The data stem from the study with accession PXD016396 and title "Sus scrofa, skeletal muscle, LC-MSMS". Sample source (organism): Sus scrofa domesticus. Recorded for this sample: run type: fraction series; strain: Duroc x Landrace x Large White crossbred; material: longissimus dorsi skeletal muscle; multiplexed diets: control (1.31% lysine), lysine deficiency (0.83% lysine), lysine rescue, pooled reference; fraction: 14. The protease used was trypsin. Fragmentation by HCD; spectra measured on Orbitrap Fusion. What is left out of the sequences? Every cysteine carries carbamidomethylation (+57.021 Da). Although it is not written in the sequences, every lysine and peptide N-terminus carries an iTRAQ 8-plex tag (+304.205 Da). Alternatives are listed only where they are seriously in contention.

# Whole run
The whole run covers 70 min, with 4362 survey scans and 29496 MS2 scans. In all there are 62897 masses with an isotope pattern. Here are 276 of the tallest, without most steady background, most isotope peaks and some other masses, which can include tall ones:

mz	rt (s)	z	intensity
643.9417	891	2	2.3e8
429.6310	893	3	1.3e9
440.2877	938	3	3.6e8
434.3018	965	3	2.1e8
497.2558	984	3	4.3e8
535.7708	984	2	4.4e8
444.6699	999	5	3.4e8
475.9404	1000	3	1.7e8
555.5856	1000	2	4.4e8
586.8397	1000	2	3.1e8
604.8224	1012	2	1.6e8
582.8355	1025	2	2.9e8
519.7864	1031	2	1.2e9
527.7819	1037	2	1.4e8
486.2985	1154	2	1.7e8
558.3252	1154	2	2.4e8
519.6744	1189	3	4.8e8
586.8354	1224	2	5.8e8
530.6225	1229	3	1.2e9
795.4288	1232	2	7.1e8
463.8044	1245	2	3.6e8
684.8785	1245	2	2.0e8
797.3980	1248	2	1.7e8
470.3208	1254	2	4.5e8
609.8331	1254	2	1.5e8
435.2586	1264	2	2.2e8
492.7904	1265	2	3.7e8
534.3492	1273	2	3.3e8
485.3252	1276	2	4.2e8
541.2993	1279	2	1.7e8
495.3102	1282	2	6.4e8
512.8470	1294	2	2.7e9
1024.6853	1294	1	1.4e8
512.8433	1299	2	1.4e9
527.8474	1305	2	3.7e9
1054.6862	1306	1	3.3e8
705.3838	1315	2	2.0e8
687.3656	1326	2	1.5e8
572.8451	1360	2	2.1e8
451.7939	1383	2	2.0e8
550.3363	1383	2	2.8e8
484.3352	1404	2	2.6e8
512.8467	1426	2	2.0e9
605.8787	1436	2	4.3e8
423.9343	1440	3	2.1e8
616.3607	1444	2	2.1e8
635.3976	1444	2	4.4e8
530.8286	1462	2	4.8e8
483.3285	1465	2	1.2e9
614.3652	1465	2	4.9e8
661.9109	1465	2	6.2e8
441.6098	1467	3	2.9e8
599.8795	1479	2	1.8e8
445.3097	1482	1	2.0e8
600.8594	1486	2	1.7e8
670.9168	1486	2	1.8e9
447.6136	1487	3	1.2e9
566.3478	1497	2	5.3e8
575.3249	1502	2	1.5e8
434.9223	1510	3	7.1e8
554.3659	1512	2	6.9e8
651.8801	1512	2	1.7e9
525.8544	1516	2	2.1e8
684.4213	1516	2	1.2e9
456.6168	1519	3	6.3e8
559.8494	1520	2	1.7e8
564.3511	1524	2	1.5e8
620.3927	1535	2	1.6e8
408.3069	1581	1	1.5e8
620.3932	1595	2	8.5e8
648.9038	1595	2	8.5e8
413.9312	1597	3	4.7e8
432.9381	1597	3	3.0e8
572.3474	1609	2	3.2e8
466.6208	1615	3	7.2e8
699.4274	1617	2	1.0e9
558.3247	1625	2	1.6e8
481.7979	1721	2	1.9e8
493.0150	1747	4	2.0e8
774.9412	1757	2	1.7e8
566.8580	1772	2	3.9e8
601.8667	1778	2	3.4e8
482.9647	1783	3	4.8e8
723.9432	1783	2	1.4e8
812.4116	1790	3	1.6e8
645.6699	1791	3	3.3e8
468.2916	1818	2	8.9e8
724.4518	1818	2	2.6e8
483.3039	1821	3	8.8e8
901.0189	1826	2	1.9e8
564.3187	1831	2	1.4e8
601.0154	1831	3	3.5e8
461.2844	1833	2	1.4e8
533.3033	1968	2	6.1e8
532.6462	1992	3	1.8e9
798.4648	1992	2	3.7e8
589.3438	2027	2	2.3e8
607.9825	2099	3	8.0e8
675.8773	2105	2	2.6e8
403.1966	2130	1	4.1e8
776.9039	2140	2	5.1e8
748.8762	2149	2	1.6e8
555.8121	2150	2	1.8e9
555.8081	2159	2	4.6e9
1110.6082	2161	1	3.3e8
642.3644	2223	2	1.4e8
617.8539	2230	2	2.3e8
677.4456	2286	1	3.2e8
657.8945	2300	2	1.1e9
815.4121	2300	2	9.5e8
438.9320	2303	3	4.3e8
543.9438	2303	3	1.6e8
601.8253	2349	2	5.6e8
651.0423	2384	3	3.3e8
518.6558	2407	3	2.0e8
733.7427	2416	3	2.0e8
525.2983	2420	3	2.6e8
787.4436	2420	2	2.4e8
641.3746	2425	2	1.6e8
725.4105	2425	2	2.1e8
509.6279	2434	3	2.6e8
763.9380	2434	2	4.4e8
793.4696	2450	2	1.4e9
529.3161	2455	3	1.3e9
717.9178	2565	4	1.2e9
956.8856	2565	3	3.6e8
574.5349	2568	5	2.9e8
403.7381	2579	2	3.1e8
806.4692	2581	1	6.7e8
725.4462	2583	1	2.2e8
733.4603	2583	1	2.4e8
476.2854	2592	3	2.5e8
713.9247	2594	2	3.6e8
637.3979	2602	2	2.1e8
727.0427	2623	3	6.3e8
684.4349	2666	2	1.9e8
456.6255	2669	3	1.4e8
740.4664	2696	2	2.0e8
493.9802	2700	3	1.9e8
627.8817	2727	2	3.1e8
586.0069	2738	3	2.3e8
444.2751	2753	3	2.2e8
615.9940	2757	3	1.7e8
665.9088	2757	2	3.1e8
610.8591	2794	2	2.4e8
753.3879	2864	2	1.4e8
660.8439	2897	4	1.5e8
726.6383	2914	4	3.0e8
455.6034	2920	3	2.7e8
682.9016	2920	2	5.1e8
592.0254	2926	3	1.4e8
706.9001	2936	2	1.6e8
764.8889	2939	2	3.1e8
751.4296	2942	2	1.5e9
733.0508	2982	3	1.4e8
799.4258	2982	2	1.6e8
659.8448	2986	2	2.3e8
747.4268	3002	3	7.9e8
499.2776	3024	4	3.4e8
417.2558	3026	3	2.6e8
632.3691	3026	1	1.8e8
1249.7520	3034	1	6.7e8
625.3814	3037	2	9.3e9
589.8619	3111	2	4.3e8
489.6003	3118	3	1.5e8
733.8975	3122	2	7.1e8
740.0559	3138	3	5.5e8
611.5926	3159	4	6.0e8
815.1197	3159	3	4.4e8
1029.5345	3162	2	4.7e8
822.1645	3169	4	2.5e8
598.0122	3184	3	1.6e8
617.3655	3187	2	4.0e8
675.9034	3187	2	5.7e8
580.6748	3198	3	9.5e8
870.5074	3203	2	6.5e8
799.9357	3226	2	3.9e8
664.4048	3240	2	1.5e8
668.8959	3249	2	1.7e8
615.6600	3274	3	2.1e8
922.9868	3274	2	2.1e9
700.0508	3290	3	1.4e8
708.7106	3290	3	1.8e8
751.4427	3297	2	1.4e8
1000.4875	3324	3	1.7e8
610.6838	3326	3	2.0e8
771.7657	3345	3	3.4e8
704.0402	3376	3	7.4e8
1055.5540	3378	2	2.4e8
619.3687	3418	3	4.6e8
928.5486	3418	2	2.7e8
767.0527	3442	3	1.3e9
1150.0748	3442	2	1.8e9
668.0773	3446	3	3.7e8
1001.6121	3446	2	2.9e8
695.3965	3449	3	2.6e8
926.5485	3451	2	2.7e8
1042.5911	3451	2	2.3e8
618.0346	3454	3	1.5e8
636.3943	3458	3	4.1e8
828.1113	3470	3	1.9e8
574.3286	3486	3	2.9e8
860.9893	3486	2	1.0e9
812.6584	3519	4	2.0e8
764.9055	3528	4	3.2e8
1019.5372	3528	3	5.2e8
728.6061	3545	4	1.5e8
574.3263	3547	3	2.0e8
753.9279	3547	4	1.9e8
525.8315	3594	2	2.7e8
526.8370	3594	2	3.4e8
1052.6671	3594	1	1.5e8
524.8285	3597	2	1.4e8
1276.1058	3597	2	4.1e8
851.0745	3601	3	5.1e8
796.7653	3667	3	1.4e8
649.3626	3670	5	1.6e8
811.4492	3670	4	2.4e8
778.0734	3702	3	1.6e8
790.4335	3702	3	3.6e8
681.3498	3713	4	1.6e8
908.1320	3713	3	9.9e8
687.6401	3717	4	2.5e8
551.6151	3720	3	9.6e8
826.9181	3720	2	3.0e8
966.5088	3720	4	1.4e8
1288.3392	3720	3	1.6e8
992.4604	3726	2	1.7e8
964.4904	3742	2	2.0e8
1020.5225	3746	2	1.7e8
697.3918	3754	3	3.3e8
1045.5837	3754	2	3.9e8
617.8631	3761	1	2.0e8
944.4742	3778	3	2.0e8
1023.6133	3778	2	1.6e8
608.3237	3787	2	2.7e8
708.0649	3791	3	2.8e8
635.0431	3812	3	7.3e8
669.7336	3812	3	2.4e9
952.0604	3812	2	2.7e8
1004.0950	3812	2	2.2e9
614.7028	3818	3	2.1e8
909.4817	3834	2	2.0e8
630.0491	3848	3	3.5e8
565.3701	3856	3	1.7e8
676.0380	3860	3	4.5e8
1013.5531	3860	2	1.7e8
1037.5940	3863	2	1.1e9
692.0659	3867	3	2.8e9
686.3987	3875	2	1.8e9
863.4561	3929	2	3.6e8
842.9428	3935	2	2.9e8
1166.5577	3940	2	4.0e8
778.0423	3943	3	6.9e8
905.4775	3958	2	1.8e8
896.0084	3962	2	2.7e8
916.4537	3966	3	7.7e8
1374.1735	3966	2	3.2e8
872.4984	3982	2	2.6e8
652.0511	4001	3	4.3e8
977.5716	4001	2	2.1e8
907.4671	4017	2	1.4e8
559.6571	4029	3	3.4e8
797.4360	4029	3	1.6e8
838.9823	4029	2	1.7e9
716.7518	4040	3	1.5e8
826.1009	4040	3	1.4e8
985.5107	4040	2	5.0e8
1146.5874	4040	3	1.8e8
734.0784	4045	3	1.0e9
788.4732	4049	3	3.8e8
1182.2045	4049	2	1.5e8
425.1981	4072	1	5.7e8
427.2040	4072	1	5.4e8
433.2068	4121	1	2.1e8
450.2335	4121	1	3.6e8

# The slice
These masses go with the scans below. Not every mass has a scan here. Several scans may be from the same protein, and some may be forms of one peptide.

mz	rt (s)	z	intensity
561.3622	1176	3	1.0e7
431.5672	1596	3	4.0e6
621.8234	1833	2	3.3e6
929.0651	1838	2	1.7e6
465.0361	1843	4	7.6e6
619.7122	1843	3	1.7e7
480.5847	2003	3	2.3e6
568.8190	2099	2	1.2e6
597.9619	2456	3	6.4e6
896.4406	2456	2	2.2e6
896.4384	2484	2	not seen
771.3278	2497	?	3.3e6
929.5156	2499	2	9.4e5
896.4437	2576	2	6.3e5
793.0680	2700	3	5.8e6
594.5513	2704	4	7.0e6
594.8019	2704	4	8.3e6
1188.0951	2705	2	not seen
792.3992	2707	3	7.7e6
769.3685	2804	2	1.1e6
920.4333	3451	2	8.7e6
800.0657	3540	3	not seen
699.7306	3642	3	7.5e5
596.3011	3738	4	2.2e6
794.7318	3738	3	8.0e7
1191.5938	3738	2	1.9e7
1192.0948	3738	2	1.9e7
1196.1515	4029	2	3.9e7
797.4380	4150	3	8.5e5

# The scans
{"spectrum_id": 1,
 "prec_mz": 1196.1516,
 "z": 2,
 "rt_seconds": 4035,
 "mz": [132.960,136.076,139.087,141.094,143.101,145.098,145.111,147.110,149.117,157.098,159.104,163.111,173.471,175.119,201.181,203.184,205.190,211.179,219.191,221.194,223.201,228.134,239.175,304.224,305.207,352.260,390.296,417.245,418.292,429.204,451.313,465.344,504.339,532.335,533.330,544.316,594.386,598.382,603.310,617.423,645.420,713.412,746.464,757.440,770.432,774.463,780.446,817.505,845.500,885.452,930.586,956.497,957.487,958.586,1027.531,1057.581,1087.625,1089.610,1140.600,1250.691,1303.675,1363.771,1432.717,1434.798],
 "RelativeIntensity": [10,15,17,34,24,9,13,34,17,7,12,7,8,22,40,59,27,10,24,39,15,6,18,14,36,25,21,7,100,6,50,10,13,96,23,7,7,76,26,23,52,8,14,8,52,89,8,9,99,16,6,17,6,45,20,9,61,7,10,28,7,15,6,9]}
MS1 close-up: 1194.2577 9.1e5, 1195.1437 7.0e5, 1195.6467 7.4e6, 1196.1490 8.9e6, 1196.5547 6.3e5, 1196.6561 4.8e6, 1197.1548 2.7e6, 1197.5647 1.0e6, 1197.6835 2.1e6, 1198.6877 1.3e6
Annotated peaks: imm. Y = 136.076, int. NL = 228.134, a1 = 390.296, b1 = 418.292, y1 = 451.313, a2 = 504.339, b2 = 532.335, y2 = 598.382, a3 = 617.423, b3 = 645.420, y3 = 713.412, a4 = 746.464, b4-NH3 = 757.440, y4 = 770.432, b4 = 774.463, a5 = 817.505, b5 = 845.500, y5 = 885.452, a6 = 930.586, y6 = 956.497, b6 = 958.586, y7 = 1027.531, b7 = 1087.625, y8 = 1140.600, b8 = 1250.691, y9 = 1303.675, b9 = 1363.771, y10 = 1432.717, b10 = 1434.798
Putative peptide: LNLEAIEYLAADGDFK via the M+1 peak
ID confidence: 99%
Competing matches: none

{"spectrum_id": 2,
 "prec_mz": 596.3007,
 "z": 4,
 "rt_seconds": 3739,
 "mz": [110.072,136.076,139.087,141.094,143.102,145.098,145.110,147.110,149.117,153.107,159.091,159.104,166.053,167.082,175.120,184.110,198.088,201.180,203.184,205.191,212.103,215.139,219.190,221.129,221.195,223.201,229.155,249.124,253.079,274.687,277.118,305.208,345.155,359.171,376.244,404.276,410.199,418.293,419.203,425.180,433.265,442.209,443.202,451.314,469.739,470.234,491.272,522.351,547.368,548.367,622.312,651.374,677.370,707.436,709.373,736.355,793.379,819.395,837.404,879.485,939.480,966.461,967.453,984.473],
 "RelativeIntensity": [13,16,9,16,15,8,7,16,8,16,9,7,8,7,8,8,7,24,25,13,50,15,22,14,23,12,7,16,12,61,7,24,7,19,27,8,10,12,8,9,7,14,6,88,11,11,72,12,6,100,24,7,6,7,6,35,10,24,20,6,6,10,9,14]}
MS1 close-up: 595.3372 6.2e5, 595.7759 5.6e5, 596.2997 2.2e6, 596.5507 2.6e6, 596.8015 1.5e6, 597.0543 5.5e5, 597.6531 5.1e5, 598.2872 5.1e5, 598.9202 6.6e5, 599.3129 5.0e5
Annotated peaks: int. PN = 212.103, int. TF-CO = 221.129, int. TF = 249.124, y2++ = 274.687, int. FE = 277.118, intact tag = 305.208, int. FPN = 359.171, b1 = 376.244, y1 = 451.314, b2 = 491.272, y2 = 548.367, b3 = 622.312, b4 = 736.355, b5-H2O = 819.395, b5 = 837.404, b6-H2O = 966.461, b6 = 984.473
Putative peptide: ADMNTFPNFTFEDPK
ID confidence: 99%
Competing matches: none

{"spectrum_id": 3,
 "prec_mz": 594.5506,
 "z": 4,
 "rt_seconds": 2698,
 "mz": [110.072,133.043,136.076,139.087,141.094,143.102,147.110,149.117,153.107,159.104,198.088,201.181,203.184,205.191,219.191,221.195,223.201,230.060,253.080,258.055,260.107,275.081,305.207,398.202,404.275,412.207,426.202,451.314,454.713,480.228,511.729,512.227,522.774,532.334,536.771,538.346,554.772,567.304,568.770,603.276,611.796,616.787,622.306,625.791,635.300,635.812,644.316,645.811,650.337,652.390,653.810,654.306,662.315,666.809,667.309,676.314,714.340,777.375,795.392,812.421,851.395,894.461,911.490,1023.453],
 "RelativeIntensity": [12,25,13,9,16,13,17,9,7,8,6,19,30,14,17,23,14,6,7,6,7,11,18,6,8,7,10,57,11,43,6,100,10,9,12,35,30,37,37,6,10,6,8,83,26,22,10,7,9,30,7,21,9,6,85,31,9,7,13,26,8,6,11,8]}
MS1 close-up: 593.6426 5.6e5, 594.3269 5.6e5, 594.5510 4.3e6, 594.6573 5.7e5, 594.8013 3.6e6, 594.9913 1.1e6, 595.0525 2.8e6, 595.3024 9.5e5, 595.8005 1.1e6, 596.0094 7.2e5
Annotated peaks: imm. H = 110.072, imm. C(cam) = 133.043, int. VC = 260.107, int. CN = 275.081, y4-NH3++ = 398.202, b4++ = 426.202, y1 = 451.314, b5++ = 454.713, b6++ = 512.227, y2 = 538.346, b2 = 567.304, b7++ = 568.770, b8-H2O++ = 616.787, b8++ = 625.791, y3 = 652.390, b9-H2O++ = 667.309, b9++ = 676.314, b3 = 714.340, y4-NH3 = 795.392, y4 = 812.421, b4 = 851.395, y5-NH3 = 894.461, y5 = 911.490, b6 = 1023.453
Putative peptide: FDM[Oxidation]HGDINTIVCNSK
ID confidence: 99%
Competing matches: none

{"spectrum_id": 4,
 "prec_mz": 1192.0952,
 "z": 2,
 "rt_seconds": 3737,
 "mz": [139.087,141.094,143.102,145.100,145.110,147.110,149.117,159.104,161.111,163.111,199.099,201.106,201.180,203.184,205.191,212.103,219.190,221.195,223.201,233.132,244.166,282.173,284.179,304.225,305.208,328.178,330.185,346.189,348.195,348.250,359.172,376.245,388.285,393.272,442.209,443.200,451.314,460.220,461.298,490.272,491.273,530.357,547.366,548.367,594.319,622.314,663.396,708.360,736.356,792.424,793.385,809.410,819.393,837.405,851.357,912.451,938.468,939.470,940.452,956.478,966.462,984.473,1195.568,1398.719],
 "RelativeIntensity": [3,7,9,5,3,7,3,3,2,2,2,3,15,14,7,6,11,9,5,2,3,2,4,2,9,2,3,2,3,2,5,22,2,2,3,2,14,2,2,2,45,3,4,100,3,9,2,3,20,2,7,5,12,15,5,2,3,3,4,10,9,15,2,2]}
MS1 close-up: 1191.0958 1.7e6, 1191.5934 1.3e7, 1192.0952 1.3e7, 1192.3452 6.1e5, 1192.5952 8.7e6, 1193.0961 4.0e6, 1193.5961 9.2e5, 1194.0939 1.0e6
Annotated peaks: int. PN = 212.103, a1 = 348.250, int. FPN = 359.172, b1 = 376.245, y1 = 451.314, int. NTFP = 460.220, b2 = 491.273, y2-H2O = 530.357, y2 = 548.367, y7++ = 594.319, b3 = 622.314, y3 = 663.396, a4 = 708.360, b4 = 736.356, a5 = 809.410, b5-H2O = 819.393, b5 = 837.405, a6 = 956.478, b6-H2O = 966.462, b6 = 984.473, b8 = 1195.568, y9 = 1398.719
Putative peptide: ADMNTFPNFTFEDPK via the M+1 peak
ID confidence: 99%
Competing matches: none

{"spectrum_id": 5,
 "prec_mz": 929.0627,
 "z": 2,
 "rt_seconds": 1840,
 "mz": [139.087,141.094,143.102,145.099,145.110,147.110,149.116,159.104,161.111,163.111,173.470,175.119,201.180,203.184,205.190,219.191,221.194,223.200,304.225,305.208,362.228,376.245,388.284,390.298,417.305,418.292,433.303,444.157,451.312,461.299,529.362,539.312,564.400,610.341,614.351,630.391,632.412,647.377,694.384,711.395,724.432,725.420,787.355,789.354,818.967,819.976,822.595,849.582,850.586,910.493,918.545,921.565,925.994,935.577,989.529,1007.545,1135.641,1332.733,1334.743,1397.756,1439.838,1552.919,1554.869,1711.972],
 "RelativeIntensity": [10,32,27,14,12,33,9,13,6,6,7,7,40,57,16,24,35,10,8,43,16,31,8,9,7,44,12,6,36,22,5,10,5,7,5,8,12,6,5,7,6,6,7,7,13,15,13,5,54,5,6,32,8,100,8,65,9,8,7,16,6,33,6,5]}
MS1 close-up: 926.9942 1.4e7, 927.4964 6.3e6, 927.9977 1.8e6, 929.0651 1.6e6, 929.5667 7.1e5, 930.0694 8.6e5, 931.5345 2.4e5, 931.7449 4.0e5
Annotated peaks: a1 = 390.298, b1 = 418.292, y1-H2O = 433.303, y1 = 451.312, y2 = 564.400, b6++ = 647.377, y3 = 724.432, a2 = 822.595, b2 = 850.586, y5 = 910.493, y6-H2O = 989.529, y6 = 1007.545, y7 = 1439.838
Putative peptide: LKPGECLK
ID confidence: 99%
Competing matches: none

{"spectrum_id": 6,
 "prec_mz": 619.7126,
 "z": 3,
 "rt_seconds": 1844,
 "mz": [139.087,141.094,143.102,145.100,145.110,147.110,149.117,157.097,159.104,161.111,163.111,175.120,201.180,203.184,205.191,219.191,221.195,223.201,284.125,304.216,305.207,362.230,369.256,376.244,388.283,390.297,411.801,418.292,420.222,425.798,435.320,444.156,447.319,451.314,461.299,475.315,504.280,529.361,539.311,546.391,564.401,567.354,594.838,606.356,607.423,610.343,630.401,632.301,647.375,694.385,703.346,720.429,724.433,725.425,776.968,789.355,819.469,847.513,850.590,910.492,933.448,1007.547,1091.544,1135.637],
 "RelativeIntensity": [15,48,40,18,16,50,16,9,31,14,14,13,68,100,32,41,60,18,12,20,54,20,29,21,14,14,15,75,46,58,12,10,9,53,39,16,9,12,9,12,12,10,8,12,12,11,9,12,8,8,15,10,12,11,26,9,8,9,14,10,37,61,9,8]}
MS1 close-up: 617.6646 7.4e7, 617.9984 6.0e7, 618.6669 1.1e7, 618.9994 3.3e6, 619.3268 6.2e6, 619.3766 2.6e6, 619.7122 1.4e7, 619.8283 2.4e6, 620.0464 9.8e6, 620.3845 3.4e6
The same neutral mass as scan 5, in a different charge state and at about the same time. Recurring here: that scan's b1, b2, b6++, y1, y2, y3, y5 and y6.
Annotated peaks: int. PGE = 284.125, a1 = 390.297, b1 = 418.292, b2++ = 425.798, int. PGEC = 444.156, y1 = 451.314, y6++ = 504.280, y2-H2O = 546.391, y2 = 564.401, b5++ = 567.354, b6++ = 647.375, y7++ = 720.429, y3 = 724.433, b2 = 850.590, y5 = 910.492, y6 = 1007.547
Putative peptide: LKPGECLK
ID confidence: 98%
Competing matches: none

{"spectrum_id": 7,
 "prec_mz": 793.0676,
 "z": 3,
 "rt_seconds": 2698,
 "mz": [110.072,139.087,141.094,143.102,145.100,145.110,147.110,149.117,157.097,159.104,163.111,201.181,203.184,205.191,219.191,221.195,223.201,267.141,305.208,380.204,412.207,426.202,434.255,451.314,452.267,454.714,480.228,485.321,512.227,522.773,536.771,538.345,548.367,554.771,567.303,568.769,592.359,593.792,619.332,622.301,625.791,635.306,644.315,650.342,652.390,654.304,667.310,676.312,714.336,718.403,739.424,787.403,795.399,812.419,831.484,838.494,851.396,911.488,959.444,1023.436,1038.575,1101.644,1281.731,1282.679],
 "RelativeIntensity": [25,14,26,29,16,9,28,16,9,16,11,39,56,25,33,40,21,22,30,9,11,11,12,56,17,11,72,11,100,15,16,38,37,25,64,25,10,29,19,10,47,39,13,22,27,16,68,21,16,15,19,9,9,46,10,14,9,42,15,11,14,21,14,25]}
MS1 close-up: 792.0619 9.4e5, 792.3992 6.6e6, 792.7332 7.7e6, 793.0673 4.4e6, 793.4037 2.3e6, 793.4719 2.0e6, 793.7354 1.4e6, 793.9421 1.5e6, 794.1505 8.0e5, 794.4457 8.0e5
Annotated peaks: imm. H = 110.072, b4++ = 426.202, y1 = 451.314, b5++ = 454.714, b6++ = 512.227, y2 = 538.345, b2 = 567.303, b7++ = 568.769, b8++ = 625.791, b3-CH4SO = 650.342, y3 = 652.390, b9-H2O++ = 667.310, b9++ = 676.312, b3 = 714.336, b4-CH4SO = 787.403, y4-NH3 = 795.399, y4 = 812.419, b4 = 851.396, y5 = 911.488, b6-CH4SO = 959.444, b6 = 1023.436
Putative peptide: FDM[Oxidation]HGDINTIVCNSK via the M+2 peak
ID confidence: 99%
Competing matches: none

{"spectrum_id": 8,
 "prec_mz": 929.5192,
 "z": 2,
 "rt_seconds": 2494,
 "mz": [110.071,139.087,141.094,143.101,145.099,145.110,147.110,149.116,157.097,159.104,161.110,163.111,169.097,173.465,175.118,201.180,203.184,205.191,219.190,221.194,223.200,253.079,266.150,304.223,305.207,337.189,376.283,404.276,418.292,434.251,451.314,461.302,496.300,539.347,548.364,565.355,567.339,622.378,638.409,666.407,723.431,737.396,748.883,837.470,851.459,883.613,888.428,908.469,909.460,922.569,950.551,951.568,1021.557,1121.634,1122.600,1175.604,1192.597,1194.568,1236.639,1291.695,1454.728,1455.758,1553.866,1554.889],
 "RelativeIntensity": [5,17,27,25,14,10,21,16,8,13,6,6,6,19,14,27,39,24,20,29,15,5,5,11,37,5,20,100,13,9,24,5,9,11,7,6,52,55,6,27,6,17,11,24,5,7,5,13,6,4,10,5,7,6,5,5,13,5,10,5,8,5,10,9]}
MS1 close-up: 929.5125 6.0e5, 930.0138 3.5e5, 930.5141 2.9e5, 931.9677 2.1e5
Annotated peaks: none
Putative peptide: no peptide assigned

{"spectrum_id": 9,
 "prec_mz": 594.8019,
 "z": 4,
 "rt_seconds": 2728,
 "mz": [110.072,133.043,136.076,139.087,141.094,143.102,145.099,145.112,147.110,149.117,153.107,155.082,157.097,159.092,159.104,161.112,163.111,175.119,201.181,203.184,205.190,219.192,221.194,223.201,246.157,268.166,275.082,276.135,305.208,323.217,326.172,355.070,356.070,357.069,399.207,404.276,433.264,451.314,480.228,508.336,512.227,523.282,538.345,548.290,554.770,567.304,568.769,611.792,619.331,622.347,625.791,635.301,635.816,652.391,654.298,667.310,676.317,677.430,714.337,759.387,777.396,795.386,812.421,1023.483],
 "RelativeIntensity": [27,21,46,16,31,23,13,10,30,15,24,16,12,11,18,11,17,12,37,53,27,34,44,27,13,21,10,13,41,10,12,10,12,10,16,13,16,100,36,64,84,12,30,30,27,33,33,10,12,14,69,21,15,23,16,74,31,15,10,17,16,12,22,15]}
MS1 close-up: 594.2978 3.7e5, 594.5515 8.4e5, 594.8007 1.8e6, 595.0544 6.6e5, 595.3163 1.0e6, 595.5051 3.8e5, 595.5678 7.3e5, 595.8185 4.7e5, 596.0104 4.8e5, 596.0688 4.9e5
Annotated peaks: imm. H = 110.072, imm. C(cam) = 133.043, y1 = 451.314, b6++ = 512.227, y2 = 538.345, b2 = 567.304, b7++ = 568.769, b8++ = 625.791, y3 = 652.391, b9-H2O++ = 667.310, b9++ = 676.317, b3 = 714.337, y4-NH3 = 795.386, y4 = 812.421
Putative peptide: FDM[Oxidation]HGDINTIVCNSK via the M+1 peak
ID confidence: 99%
Competing matches: none

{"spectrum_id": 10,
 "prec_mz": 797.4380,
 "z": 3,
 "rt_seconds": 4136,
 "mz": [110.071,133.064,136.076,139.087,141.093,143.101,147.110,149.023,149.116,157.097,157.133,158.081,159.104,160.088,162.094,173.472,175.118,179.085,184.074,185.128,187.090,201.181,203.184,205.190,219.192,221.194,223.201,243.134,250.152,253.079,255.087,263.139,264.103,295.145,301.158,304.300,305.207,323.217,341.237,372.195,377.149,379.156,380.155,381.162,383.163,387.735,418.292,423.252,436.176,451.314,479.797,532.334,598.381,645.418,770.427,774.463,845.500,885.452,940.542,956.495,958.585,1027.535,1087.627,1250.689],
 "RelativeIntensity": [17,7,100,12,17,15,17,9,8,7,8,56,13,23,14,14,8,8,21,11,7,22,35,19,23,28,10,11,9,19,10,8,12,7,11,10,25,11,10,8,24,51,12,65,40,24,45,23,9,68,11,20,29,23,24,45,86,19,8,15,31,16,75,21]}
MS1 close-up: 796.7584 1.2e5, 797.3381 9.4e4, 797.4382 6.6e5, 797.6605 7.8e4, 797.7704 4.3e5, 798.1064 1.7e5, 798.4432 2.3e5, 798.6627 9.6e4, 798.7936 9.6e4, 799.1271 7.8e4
Annotated peaks: imm. Y = 136.076, int. AI-CO = 157.133, int. AI = 185.128, int. LE = 243.134, b1 = 418.292, y1 = 451.314, b2 = 532.334, y2 = 598.381, b3 = 645.418, y4 = 770.427, b4 = 774.463, b5 = 845.500, y5 = 885.452, y6 = 956.495, b6 = 958.585, y7 = 1027.535, b7 = 1087.627, b8 = 1250.689
Putative peptide: LNLEAIEYLAADGDFK
ID confidence: 99%
Competing matches: none

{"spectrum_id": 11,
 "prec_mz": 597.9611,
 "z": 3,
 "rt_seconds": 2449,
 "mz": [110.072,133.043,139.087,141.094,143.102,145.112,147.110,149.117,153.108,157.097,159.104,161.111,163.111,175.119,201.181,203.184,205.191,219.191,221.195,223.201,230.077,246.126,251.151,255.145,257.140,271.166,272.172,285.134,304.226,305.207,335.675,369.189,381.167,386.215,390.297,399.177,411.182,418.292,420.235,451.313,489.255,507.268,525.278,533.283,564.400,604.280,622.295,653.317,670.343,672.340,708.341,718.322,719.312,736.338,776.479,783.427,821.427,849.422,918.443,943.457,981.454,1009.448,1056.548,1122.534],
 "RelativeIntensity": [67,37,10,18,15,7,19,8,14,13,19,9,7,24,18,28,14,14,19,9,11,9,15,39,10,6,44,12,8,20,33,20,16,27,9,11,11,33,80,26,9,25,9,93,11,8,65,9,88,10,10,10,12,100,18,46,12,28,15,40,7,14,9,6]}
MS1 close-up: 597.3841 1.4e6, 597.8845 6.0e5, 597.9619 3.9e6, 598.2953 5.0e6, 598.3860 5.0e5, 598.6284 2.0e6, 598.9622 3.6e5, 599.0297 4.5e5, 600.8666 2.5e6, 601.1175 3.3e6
Annotated peaks: imm. H = 110.072, imm. C(cam) = 133.043, y1 = 175.119, int. N[Deamidated]N = 230.077, int. LH = 251.151, y2-NH3 = 255.145, int. HF-CO = 257.140, y2 = 272.172, int. HF = 285.134, y5++ = 335.675, y3-NH3 = 369.189, y3 = 386.215, int. HFN = 399.177, int. CLH = 411.182, b1 = 420.235, b2-H2O = 489.255, b2 = 507.268, y4 = 533.283, b3-H2O = 604.280, b3 = 622.295, y5-NH3 = 653.317, y5 = 670.343, b4-H2O = 718.322, b4-NH3 = 719.312, b4 = 736.338, y6 = 783.427, a5 = 821.427, b5 = 849.422, y7 = 943.457, b6 = 1009.448, y8 = 1056.548, b7 = 1122.534
Putative peptide: DSN[Deamidated]NLCLHFNPR
ID confidence: 98%
Competing matches: none

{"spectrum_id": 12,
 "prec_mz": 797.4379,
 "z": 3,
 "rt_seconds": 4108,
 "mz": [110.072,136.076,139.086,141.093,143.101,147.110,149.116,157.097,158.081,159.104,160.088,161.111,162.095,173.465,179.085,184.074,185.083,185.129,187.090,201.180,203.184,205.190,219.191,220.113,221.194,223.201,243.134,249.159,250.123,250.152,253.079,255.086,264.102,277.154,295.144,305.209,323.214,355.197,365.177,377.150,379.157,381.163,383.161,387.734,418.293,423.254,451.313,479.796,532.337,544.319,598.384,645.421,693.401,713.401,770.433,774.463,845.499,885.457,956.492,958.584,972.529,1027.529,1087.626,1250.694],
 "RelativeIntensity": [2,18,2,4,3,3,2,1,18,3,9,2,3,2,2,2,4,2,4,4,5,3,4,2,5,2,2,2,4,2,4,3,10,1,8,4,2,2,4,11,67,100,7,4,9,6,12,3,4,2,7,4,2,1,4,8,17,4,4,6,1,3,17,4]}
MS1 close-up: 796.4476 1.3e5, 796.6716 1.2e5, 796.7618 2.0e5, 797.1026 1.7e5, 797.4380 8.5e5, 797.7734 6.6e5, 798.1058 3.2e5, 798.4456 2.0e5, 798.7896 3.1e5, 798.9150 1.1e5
The same precursor as scan 10 and at about the same time. Shared peaks include that scan's b7, b8, y1, y2, y4, y5, y6 and y7.
Annotated peaks: imm. Y = 136.076, intact tag = 305.209, b1 = 418.293, y1 = 451.313, b2 = 532.337, y2 = 598.384, b3 = 645.421, y4 = 770.433, b4 = 774.463, b5 = 845.499, y5 = 885.457, y6 = 956.492, b6 = 958.584, y7 = 1027.529, b7 = 1087.626, b8 = 1250.694
Putative peptide: LNLEAIEYLAADGDFK
ID confidence: 99%
Competing matches: none

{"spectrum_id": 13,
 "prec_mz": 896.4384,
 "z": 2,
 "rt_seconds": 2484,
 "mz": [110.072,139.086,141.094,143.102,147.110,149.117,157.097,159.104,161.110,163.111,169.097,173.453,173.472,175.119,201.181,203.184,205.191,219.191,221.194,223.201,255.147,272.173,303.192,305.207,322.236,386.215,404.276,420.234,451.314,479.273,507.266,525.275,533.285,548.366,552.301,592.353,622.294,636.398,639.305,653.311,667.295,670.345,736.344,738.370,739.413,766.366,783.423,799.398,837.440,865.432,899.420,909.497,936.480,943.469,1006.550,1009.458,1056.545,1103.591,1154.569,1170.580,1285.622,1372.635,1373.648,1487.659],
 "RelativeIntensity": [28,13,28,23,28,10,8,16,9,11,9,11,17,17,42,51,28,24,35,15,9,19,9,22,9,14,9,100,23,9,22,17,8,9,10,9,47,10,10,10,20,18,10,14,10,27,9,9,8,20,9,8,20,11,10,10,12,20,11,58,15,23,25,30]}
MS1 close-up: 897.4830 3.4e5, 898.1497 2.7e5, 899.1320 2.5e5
Same neutral mass as scan 11, at another charge. The peaks in common include scan 11's y1, y2, y3, y4, y5, y6, y7 and y8.
Annotated peaks: imm. H = 110.072, y1 = 175.119, y2-NH3 = 255.147, y2 = 272.173, y3 = 386.215, b1 = 420.234, a2 = 479.273, b2 = 507.266, y4 = 533.285, b3 = 622.294, y5-NH3 = 653.311, y5 = 670.345, b4 = 736.344, y6 = 783.423, y7 = 943.469, b6 = 1009.458, y8 = 1056.545, y9 = 1170.580, y10 = 1285.622, y11 = 1372.635, y11 iso1 = 1373.648
Putative peptide: DSN[Deamidated]NLCLHFNPR
ID confidence: 99%
Competing matches: none

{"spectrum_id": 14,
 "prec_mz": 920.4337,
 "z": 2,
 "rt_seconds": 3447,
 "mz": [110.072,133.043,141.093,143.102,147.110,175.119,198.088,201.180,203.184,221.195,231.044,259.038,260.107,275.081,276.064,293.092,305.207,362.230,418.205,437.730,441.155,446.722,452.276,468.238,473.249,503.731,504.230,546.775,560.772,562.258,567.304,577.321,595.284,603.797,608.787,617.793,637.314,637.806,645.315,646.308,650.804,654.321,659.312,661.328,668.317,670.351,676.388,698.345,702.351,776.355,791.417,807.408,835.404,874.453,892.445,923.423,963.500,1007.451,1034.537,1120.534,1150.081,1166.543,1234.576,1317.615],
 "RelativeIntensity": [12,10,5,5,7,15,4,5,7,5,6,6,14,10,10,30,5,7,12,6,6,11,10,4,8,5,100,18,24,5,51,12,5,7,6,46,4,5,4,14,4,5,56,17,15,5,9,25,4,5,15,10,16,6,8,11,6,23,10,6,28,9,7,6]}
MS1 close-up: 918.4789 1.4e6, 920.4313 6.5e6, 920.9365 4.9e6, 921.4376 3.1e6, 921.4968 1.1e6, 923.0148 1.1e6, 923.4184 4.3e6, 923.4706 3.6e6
Annotated peaks: imm. H = 110.072, imm. C(cam) = 133.043, int. VC = 260.107, y2-H2O = 275.081, y2-NH3 = 276.064, y2 = 293.092, int. DMHG = 441.155, b1 = 452.276, b6++ = 504.230, b7++ = 560.772, b2 = 567.304, b8-H2O++ = 608.787, b8++ = 617.793, b9-H2O++ = 659.312, b9++ = 668.317, a3 = 670.351, b3 = 698.345, a4 = 807.408, b4 = 835.404, b6 = 1007.451, b7 = 1120.534, b8 = 1234.576, b9-H2O = 1317.615
Putative peptide: FDMHGDINTIVCN
ID confidence: 99%
Competing matches: none

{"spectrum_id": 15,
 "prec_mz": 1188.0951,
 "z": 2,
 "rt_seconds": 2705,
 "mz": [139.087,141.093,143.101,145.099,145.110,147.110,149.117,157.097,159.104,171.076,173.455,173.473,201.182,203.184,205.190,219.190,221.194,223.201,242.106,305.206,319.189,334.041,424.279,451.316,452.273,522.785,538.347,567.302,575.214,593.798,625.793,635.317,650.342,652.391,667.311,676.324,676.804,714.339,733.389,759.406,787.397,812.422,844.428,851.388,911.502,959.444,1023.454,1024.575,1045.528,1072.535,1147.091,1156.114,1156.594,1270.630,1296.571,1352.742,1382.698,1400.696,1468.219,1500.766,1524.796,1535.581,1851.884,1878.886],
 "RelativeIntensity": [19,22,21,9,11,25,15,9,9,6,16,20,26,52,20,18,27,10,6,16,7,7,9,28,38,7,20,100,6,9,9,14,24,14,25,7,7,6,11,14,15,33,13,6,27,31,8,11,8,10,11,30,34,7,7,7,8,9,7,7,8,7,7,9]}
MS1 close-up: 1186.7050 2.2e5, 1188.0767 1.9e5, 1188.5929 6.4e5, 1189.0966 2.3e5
The same neutral mass as scan 3, at another charge and at about the same time. Recurring here: scan 3's b6, b8++, b9++, y1, y2, y3, y4 and y5.
Annotated peaks: a1 = 424.279, y1 = 451.316, b1 = 452.273, y2 = 538.347, b2 = 567.302, b8++ = 625.793, b3-CH4SO = 650.342, y3 = 652.391, b9-H2O++ = 667.311, b9++ = 676.324, b3 = 714.339, b4-CH4SO = 787.397, y4 = 812.422, b5-CH4SO = 844.428, b4 = 851.388, y5 = 911.502, b6-CH4SO = 959.444, b6 = 1023.454, y6 = 1024.575, b7-CH4SO = 1072.535, y9 = 1352.742, y11 = 1524.796
Putative peptide: FDM[Oxidation]HGDINTIVCNSK
ID confidence: 99%
Competing matches: none

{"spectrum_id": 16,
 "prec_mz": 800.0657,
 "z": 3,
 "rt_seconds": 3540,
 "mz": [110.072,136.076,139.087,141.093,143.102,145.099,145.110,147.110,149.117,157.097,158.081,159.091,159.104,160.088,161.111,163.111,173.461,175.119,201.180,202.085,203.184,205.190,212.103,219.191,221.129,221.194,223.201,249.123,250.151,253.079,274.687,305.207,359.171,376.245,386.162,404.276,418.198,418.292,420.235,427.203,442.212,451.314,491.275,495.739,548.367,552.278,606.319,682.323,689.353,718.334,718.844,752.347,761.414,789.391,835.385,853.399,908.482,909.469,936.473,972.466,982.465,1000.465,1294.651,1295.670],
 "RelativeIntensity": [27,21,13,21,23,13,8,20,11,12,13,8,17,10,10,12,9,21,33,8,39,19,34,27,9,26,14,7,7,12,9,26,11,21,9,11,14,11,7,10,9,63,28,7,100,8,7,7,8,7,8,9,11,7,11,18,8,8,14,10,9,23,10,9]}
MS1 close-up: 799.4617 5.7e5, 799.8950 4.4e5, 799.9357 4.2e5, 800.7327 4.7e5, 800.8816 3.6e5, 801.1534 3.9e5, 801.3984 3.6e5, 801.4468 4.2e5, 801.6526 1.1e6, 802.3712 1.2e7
Compared with scan 2, the neutral mass is about 16.00 Da heavier. The peaks in common include that scan's b1, b2, y1, y2 and y2++. Shifted by that mass: scan 2's b4 to 752.347, b5 to 853.399, b6 to 1000.465.
Annotated peaks: y2++ = 274.687, int. FPN = 359.171, b1 = 376.245, y1 = 451.314, b2 = 491.275, y2 = 548.367, b4 = 752.347, b5-H2O = 835.385, b5 = 853.399, b6-CH4SO = 936.473, a6 = 972.466, b6-H2O = 982.465, b6 = 1000.465
Putative peptide: ADM[Oxidation]NTFPNFTFEDPK
ID confidence: 99%
Competing matches: none

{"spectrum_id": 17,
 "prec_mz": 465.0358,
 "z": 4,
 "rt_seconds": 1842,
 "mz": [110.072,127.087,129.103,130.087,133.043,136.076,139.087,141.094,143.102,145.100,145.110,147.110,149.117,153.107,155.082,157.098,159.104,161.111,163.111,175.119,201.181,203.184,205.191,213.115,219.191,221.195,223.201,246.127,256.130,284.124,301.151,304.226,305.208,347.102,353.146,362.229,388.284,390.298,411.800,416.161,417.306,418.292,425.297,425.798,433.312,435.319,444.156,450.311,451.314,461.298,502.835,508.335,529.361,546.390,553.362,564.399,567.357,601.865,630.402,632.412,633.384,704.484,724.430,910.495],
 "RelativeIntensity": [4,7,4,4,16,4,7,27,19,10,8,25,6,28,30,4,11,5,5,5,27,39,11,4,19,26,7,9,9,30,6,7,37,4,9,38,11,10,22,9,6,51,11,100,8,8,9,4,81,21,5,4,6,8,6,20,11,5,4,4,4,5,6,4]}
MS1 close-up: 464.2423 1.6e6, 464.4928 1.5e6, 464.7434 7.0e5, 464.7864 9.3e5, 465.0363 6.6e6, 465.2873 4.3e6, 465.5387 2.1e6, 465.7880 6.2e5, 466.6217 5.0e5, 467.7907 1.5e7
The same neutral mass as scan 6, in a different charge state and at about the same time. The peaks in common include scan 6's b1, b2++, b5++, y1, y2, y3 and y5.
Annotated peaks: imm. C(cam) = 133.043, int. PGE = 284.124, intact tag = 305.208, int. GEC = 347.102, a1 = 390.298, b1 = 418.292, b2++ = 425.798, y1 = 451.314, b4++ = 502.835, y2-H2O = 546.390, y2 = 564.399, b5++ = 567.357, y3 = 724.430, y5 = 910.495
Putative peptide: LKPGECLK
ID confidence: 99%
Competing matches: none

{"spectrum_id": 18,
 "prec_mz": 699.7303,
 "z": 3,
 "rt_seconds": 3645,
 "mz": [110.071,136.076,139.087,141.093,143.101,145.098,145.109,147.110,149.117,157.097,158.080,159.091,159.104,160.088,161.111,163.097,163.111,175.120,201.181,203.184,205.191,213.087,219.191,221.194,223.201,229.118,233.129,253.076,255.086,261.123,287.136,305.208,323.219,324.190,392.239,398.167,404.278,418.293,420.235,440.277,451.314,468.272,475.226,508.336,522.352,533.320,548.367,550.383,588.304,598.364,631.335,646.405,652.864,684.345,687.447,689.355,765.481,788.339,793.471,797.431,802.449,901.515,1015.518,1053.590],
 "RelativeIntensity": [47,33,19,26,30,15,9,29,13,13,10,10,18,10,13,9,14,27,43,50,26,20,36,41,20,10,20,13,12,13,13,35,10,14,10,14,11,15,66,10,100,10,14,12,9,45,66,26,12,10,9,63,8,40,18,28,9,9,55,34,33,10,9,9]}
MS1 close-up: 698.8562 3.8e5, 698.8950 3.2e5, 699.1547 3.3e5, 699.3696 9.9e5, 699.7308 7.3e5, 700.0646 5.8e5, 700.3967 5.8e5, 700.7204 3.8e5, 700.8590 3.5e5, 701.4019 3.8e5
Annotated peaks: imm. H = 110.071, imm. Y = 136.076, a1 = 392.239, b1 = 420.235, y1 = 451.314, b2 = 533.320, y2 = 550.383, b3 = 646.405, y8++ = 652.864, y3 = 687.447, a4 = 765.481, b4 = 793.471, b6 = 1053.590
Putative peptide: DILFPYIEDHVK
ID confidence: 99%
Competing matches: none

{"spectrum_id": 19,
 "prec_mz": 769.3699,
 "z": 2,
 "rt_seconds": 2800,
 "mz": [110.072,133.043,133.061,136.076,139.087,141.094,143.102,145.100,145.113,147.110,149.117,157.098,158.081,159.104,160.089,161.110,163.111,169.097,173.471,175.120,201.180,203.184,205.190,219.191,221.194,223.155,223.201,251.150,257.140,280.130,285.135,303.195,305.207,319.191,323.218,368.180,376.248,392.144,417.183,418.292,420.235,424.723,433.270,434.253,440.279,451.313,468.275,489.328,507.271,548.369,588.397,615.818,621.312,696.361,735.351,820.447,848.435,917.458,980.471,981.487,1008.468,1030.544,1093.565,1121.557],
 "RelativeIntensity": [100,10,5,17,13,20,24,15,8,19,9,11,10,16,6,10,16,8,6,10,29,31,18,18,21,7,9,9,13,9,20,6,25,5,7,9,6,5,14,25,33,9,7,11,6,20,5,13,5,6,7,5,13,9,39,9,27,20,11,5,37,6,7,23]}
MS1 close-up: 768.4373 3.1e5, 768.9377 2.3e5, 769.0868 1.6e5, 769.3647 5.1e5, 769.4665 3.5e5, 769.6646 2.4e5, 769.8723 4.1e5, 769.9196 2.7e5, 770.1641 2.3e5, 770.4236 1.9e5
Annotated peaks: imm. H = 110.072, imm. C(cam) = 133.043, y1 = 133.061, y2 = 280.130, y3 = 417.183, b1 = 420.235, b2 = 507.271, b3 = 621.312, b4 = 735.351, a5 = 820.447, b5 = 848.435, a6 = 980.471, b6 = 1008.468, b7 = 1121.557
Putative peptide: DSNNLCLHFN
ID confidence: 99%
Competing matches: none

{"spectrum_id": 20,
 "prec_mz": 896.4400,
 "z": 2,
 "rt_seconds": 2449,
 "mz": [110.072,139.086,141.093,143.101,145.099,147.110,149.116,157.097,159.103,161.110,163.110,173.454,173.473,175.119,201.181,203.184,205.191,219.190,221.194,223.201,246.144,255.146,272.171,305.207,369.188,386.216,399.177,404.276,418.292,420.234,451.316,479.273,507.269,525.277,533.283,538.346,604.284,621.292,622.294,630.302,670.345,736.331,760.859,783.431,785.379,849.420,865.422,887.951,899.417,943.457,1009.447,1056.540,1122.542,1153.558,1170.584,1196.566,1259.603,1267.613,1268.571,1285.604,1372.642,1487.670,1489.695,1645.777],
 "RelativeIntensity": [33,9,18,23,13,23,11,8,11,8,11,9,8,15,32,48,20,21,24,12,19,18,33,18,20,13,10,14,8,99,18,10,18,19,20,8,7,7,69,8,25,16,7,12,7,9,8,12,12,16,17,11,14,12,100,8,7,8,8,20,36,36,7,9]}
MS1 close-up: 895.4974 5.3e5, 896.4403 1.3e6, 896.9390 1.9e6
Same precursor as scan 13. Recurring here: that scan's y4, y5, y6, y7, y8, y9, y10 and y11.
Annotated peaks: imm. H = 110.072, y1 = 175.119, y2-NH3 = 255.146, y2 = 272.171, y3-NH3 = 369.188, y3 = 386.216, int. HFN = 399.177, b1 = 420.234, a2 = 479.273, b2 = 507.269, y4 = 533.283, b3-H2O = 604.284, b8-H2O++ = 621.292, b3 = 622.294, b8++ = 630.302, y5 = 670.345, b4 = 736.331, b10++ = 760.859, y6 = 783.431, b5 = 849.420, y7 = 943.457, b6 = 1009.447, y8 = 1056.540, b7 = 1122.542, y9-NH3 = 1153.558, y9 = 1170.584, b8 = 1259.603, y10-NH3 = 1268.571, y10 = 1285.604, y11 = 1372.642
Putative peptide: DSN[Deamidated]NLCLHFNPR
ID confidence: 99%
Competing matches: none

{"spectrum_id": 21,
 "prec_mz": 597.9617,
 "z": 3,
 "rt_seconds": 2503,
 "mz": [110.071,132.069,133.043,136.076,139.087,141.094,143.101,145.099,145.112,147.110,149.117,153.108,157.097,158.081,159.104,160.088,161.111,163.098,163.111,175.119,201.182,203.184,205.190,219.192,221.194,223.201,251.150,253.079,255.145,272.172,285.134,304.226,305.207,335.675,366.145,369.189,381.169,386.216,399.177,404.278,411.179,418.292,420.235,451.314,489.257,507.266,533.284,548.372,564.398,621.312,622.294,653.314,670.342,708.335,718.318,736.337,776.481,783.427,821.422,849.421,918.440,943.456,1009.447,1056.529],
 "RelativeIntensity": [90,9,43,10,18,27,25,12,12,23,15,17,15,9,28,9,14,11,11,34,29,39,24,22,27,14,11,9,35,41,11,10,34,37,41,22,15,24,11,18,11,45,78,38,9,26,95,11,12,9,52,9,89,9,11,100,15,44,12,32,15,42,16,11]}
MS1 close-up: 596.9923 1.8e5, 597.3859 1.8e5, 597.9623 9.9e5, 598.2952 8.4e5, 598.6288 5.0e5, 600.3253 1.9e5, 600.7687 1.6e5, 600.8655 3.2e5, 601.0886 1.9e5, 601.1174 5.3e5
Same neutral mass as scan 13, at another charge and at about the same time. Recurring here: scan 13's y1, y2, y3, y4, y5, y6, y7 and y8.
Annotated peaks: imm. H = 110.071, imm. C(cam) = 133.043, y1 = 175.119, int. LH = 251.150, y2-NH3 = 255.145, y2 = 272.172, int. HF = 285.134, y5++ = 335.675, y3-NH3 = 369.189, y3 = 386.216, int. HFN = 399.177, int. CLH = 411.179, b1 = 420.235, b2-H2O = 489.257, b2 = 507.266, y4 = 533.284, b3 = 622.294, y5-NH3 = 653.314, y5 = 670.342, b4-H2O = 718.318, b4 = 736.337, y6 = 783.427, b5 = 849.421, y7 = 943.456, b6 = 1009.447, y8 = 1056.529
Putative peptide: DSN[Deamidated]NLCLHFNPR
ID confidence: 80%
Competing matches: DSNN[Deamidated]LCLHFNPR, probability 20%
Localization is not certain.

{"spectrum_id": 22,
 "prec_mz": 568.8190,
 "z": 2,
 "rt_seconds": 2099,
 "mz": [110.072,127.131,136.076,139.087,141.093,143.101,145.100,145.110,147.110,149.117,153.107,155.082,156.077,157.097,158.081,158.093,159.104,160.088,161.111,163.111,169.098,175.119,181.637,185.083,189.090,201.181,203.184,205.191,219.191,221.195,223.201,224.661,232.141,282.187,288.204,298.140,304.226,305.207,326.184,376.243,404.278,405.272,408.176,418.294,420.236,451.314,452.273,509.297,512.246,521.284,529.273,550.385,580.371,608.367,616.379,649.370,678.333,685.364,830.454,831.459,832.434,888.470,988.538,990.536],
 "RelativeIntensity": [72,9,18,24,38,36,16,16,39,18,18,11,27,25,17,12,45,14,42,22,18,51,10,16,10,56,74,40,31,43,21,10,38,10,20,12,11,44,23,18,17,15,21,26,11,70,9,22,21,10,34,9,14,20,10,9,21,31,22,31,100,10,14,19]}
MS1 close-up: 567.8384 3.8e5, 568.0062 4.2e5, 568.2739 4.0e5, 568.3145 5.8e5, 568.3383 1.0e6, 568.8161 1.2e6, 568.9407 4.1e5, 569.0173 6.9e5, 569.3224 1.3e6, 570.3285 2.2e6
Annotated peaks: y1-NH3 = 158.093, y1 = 175.119, y2 = 232.141, b1 = 452.273, b2 = 509.297, y5-NH3 = 512.246, y5 = 529.273, a3 = 580.371, b3 = 608.367, y7 = 685.364
Putative peptide: FGVPAEGR
ID confidence: 95%
Competing matches: none

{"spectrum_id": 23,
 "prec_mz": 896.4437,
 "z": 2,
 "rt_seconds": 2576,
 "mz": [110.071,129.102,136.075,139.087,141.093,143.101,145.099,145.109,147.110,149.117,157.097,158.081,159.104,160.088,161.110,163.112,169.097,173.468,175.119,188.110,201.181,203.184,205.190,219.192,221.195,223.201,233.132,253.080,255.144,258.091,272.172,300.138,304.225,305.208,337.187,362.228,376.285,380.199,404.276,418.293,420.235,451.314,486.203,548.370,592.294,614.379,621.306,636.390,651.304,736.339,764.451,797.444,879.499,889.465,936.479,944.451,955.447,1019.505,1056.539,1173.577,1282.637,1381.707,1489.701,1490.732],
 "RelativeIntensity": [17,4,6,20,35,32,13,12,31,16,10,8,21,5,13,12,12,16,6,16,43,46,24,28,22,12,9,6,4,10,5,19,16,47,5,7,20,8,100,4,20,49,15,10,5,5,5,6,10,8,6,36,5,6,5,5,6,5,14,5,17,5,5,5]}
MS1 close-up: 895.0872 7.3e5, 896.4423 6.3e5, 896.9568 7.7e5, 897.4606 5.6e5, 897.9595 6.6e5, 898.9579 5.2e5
Annotated peaks: imm. H = 110.071, y1 = 175.119, y2-NH3 = 255.144, y2 = 272.172, b1 = 420.235, b3 = 621.306, b4 = 736.339, y8 = 1056.539
Putative peptide: DSNN[Deamidated]LCLHFNPR
ID confidence: 15%
Competing matches: DSNNLCLHFNPR via the M+1 peak, probability 10%
A deamidated peptide is hard to tell from a heavier isotope of the unmodified one.

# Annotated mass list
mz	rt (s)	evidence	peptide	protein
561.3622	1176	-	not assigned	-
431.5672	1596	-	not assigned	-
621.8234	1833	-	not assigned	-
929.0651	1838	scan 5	LKPGECLK	LGALS1
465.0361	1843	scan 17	LKPGECLK	LGALS1
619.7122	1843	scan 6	LKPGECLK	LGALS1
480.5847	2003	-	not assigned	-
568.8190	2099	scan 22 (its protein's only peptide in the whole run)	FGVPAEGR	HSPB8 (rests on one peptide)
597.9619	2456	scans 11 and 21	DSN[Deamidated]NLCLHFNPR	LGALS1
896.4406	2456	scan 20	DSN[Deamidated]NLCLHFNPR	LGALS1
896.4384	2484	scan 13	DSN[Deamidated]NLCLHFNPR	LGALS1
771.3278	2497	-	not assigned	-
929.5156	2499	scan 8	not assigned	-
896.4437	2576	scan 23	DSNN[Deamidated]LCLHFNPR (only a guess)	LGALS1, if the peptide is right
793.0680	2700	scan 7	FDM[Oxidation]HGDINTIVCNSK via the M+2 peak	LGALS1
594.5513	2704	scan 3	FDM[Oxidation]HGDINTIVCNSK	LGALS1
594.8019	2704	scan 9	FDM[Oxidation]HGDINTIVCNSK via the M+1 peak	LGALS1
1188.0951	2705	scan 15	FDM[Oxidation]HGDINTIVCNSK	LGALS1
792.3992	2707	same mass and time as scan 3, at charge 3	FDM[Oxidation]HGDINTIVCNSK	LGALS1
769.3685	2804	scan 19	DSNNLCLHFN	LGALS1
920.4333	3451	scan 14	FDMHGDINTIVCN	LGALS1
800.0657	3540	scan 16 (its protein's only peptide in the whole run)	ADM[Oxidation]NTFPNFTFEDPK	ATP5PF (rests on one peptide)
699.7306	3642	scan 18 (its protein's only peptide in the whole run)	DILFPYIEDHVK	Enolase-phosphatase 1 (A0A8D0RS86) (rests on one peptide)
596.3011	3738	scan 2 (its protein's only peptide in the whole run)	ADMNTFPNFTFEDPK	ATP5PF (rests on one peptide)
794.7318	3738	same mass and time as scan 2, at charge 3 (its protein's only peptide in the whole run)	ADMNTFPNFTFEDPK	ATP5PF (rests on one peptide)
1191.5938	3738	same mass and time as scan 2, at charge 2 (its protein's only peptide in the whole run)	ADMNTFPNFTFEDPK	ATP5PF (rests on one peptide)
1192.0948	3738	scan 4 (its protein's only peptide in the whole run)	ADMNTFPNFTFEDPK via the M+1 peak	ATP5PF (rests on one peptide)
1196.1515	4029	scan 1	LNLEAIEYLAADGDFK via the M+1 peak	a variant or close relative of LGALS1
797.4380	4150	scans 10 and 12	LNLEAIEYLAADGDFK	a variant or close relative of LGALS1

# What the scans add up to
- Scans 1, 3, 5, 6, 7, 9, 10, 11, 12, 13, 14, 15, 17, 19, 20 and 21: 6 peptides of Galectin-1 (LGALS1, Q49I35) or of its close relatives. Scan 23 may belong here too.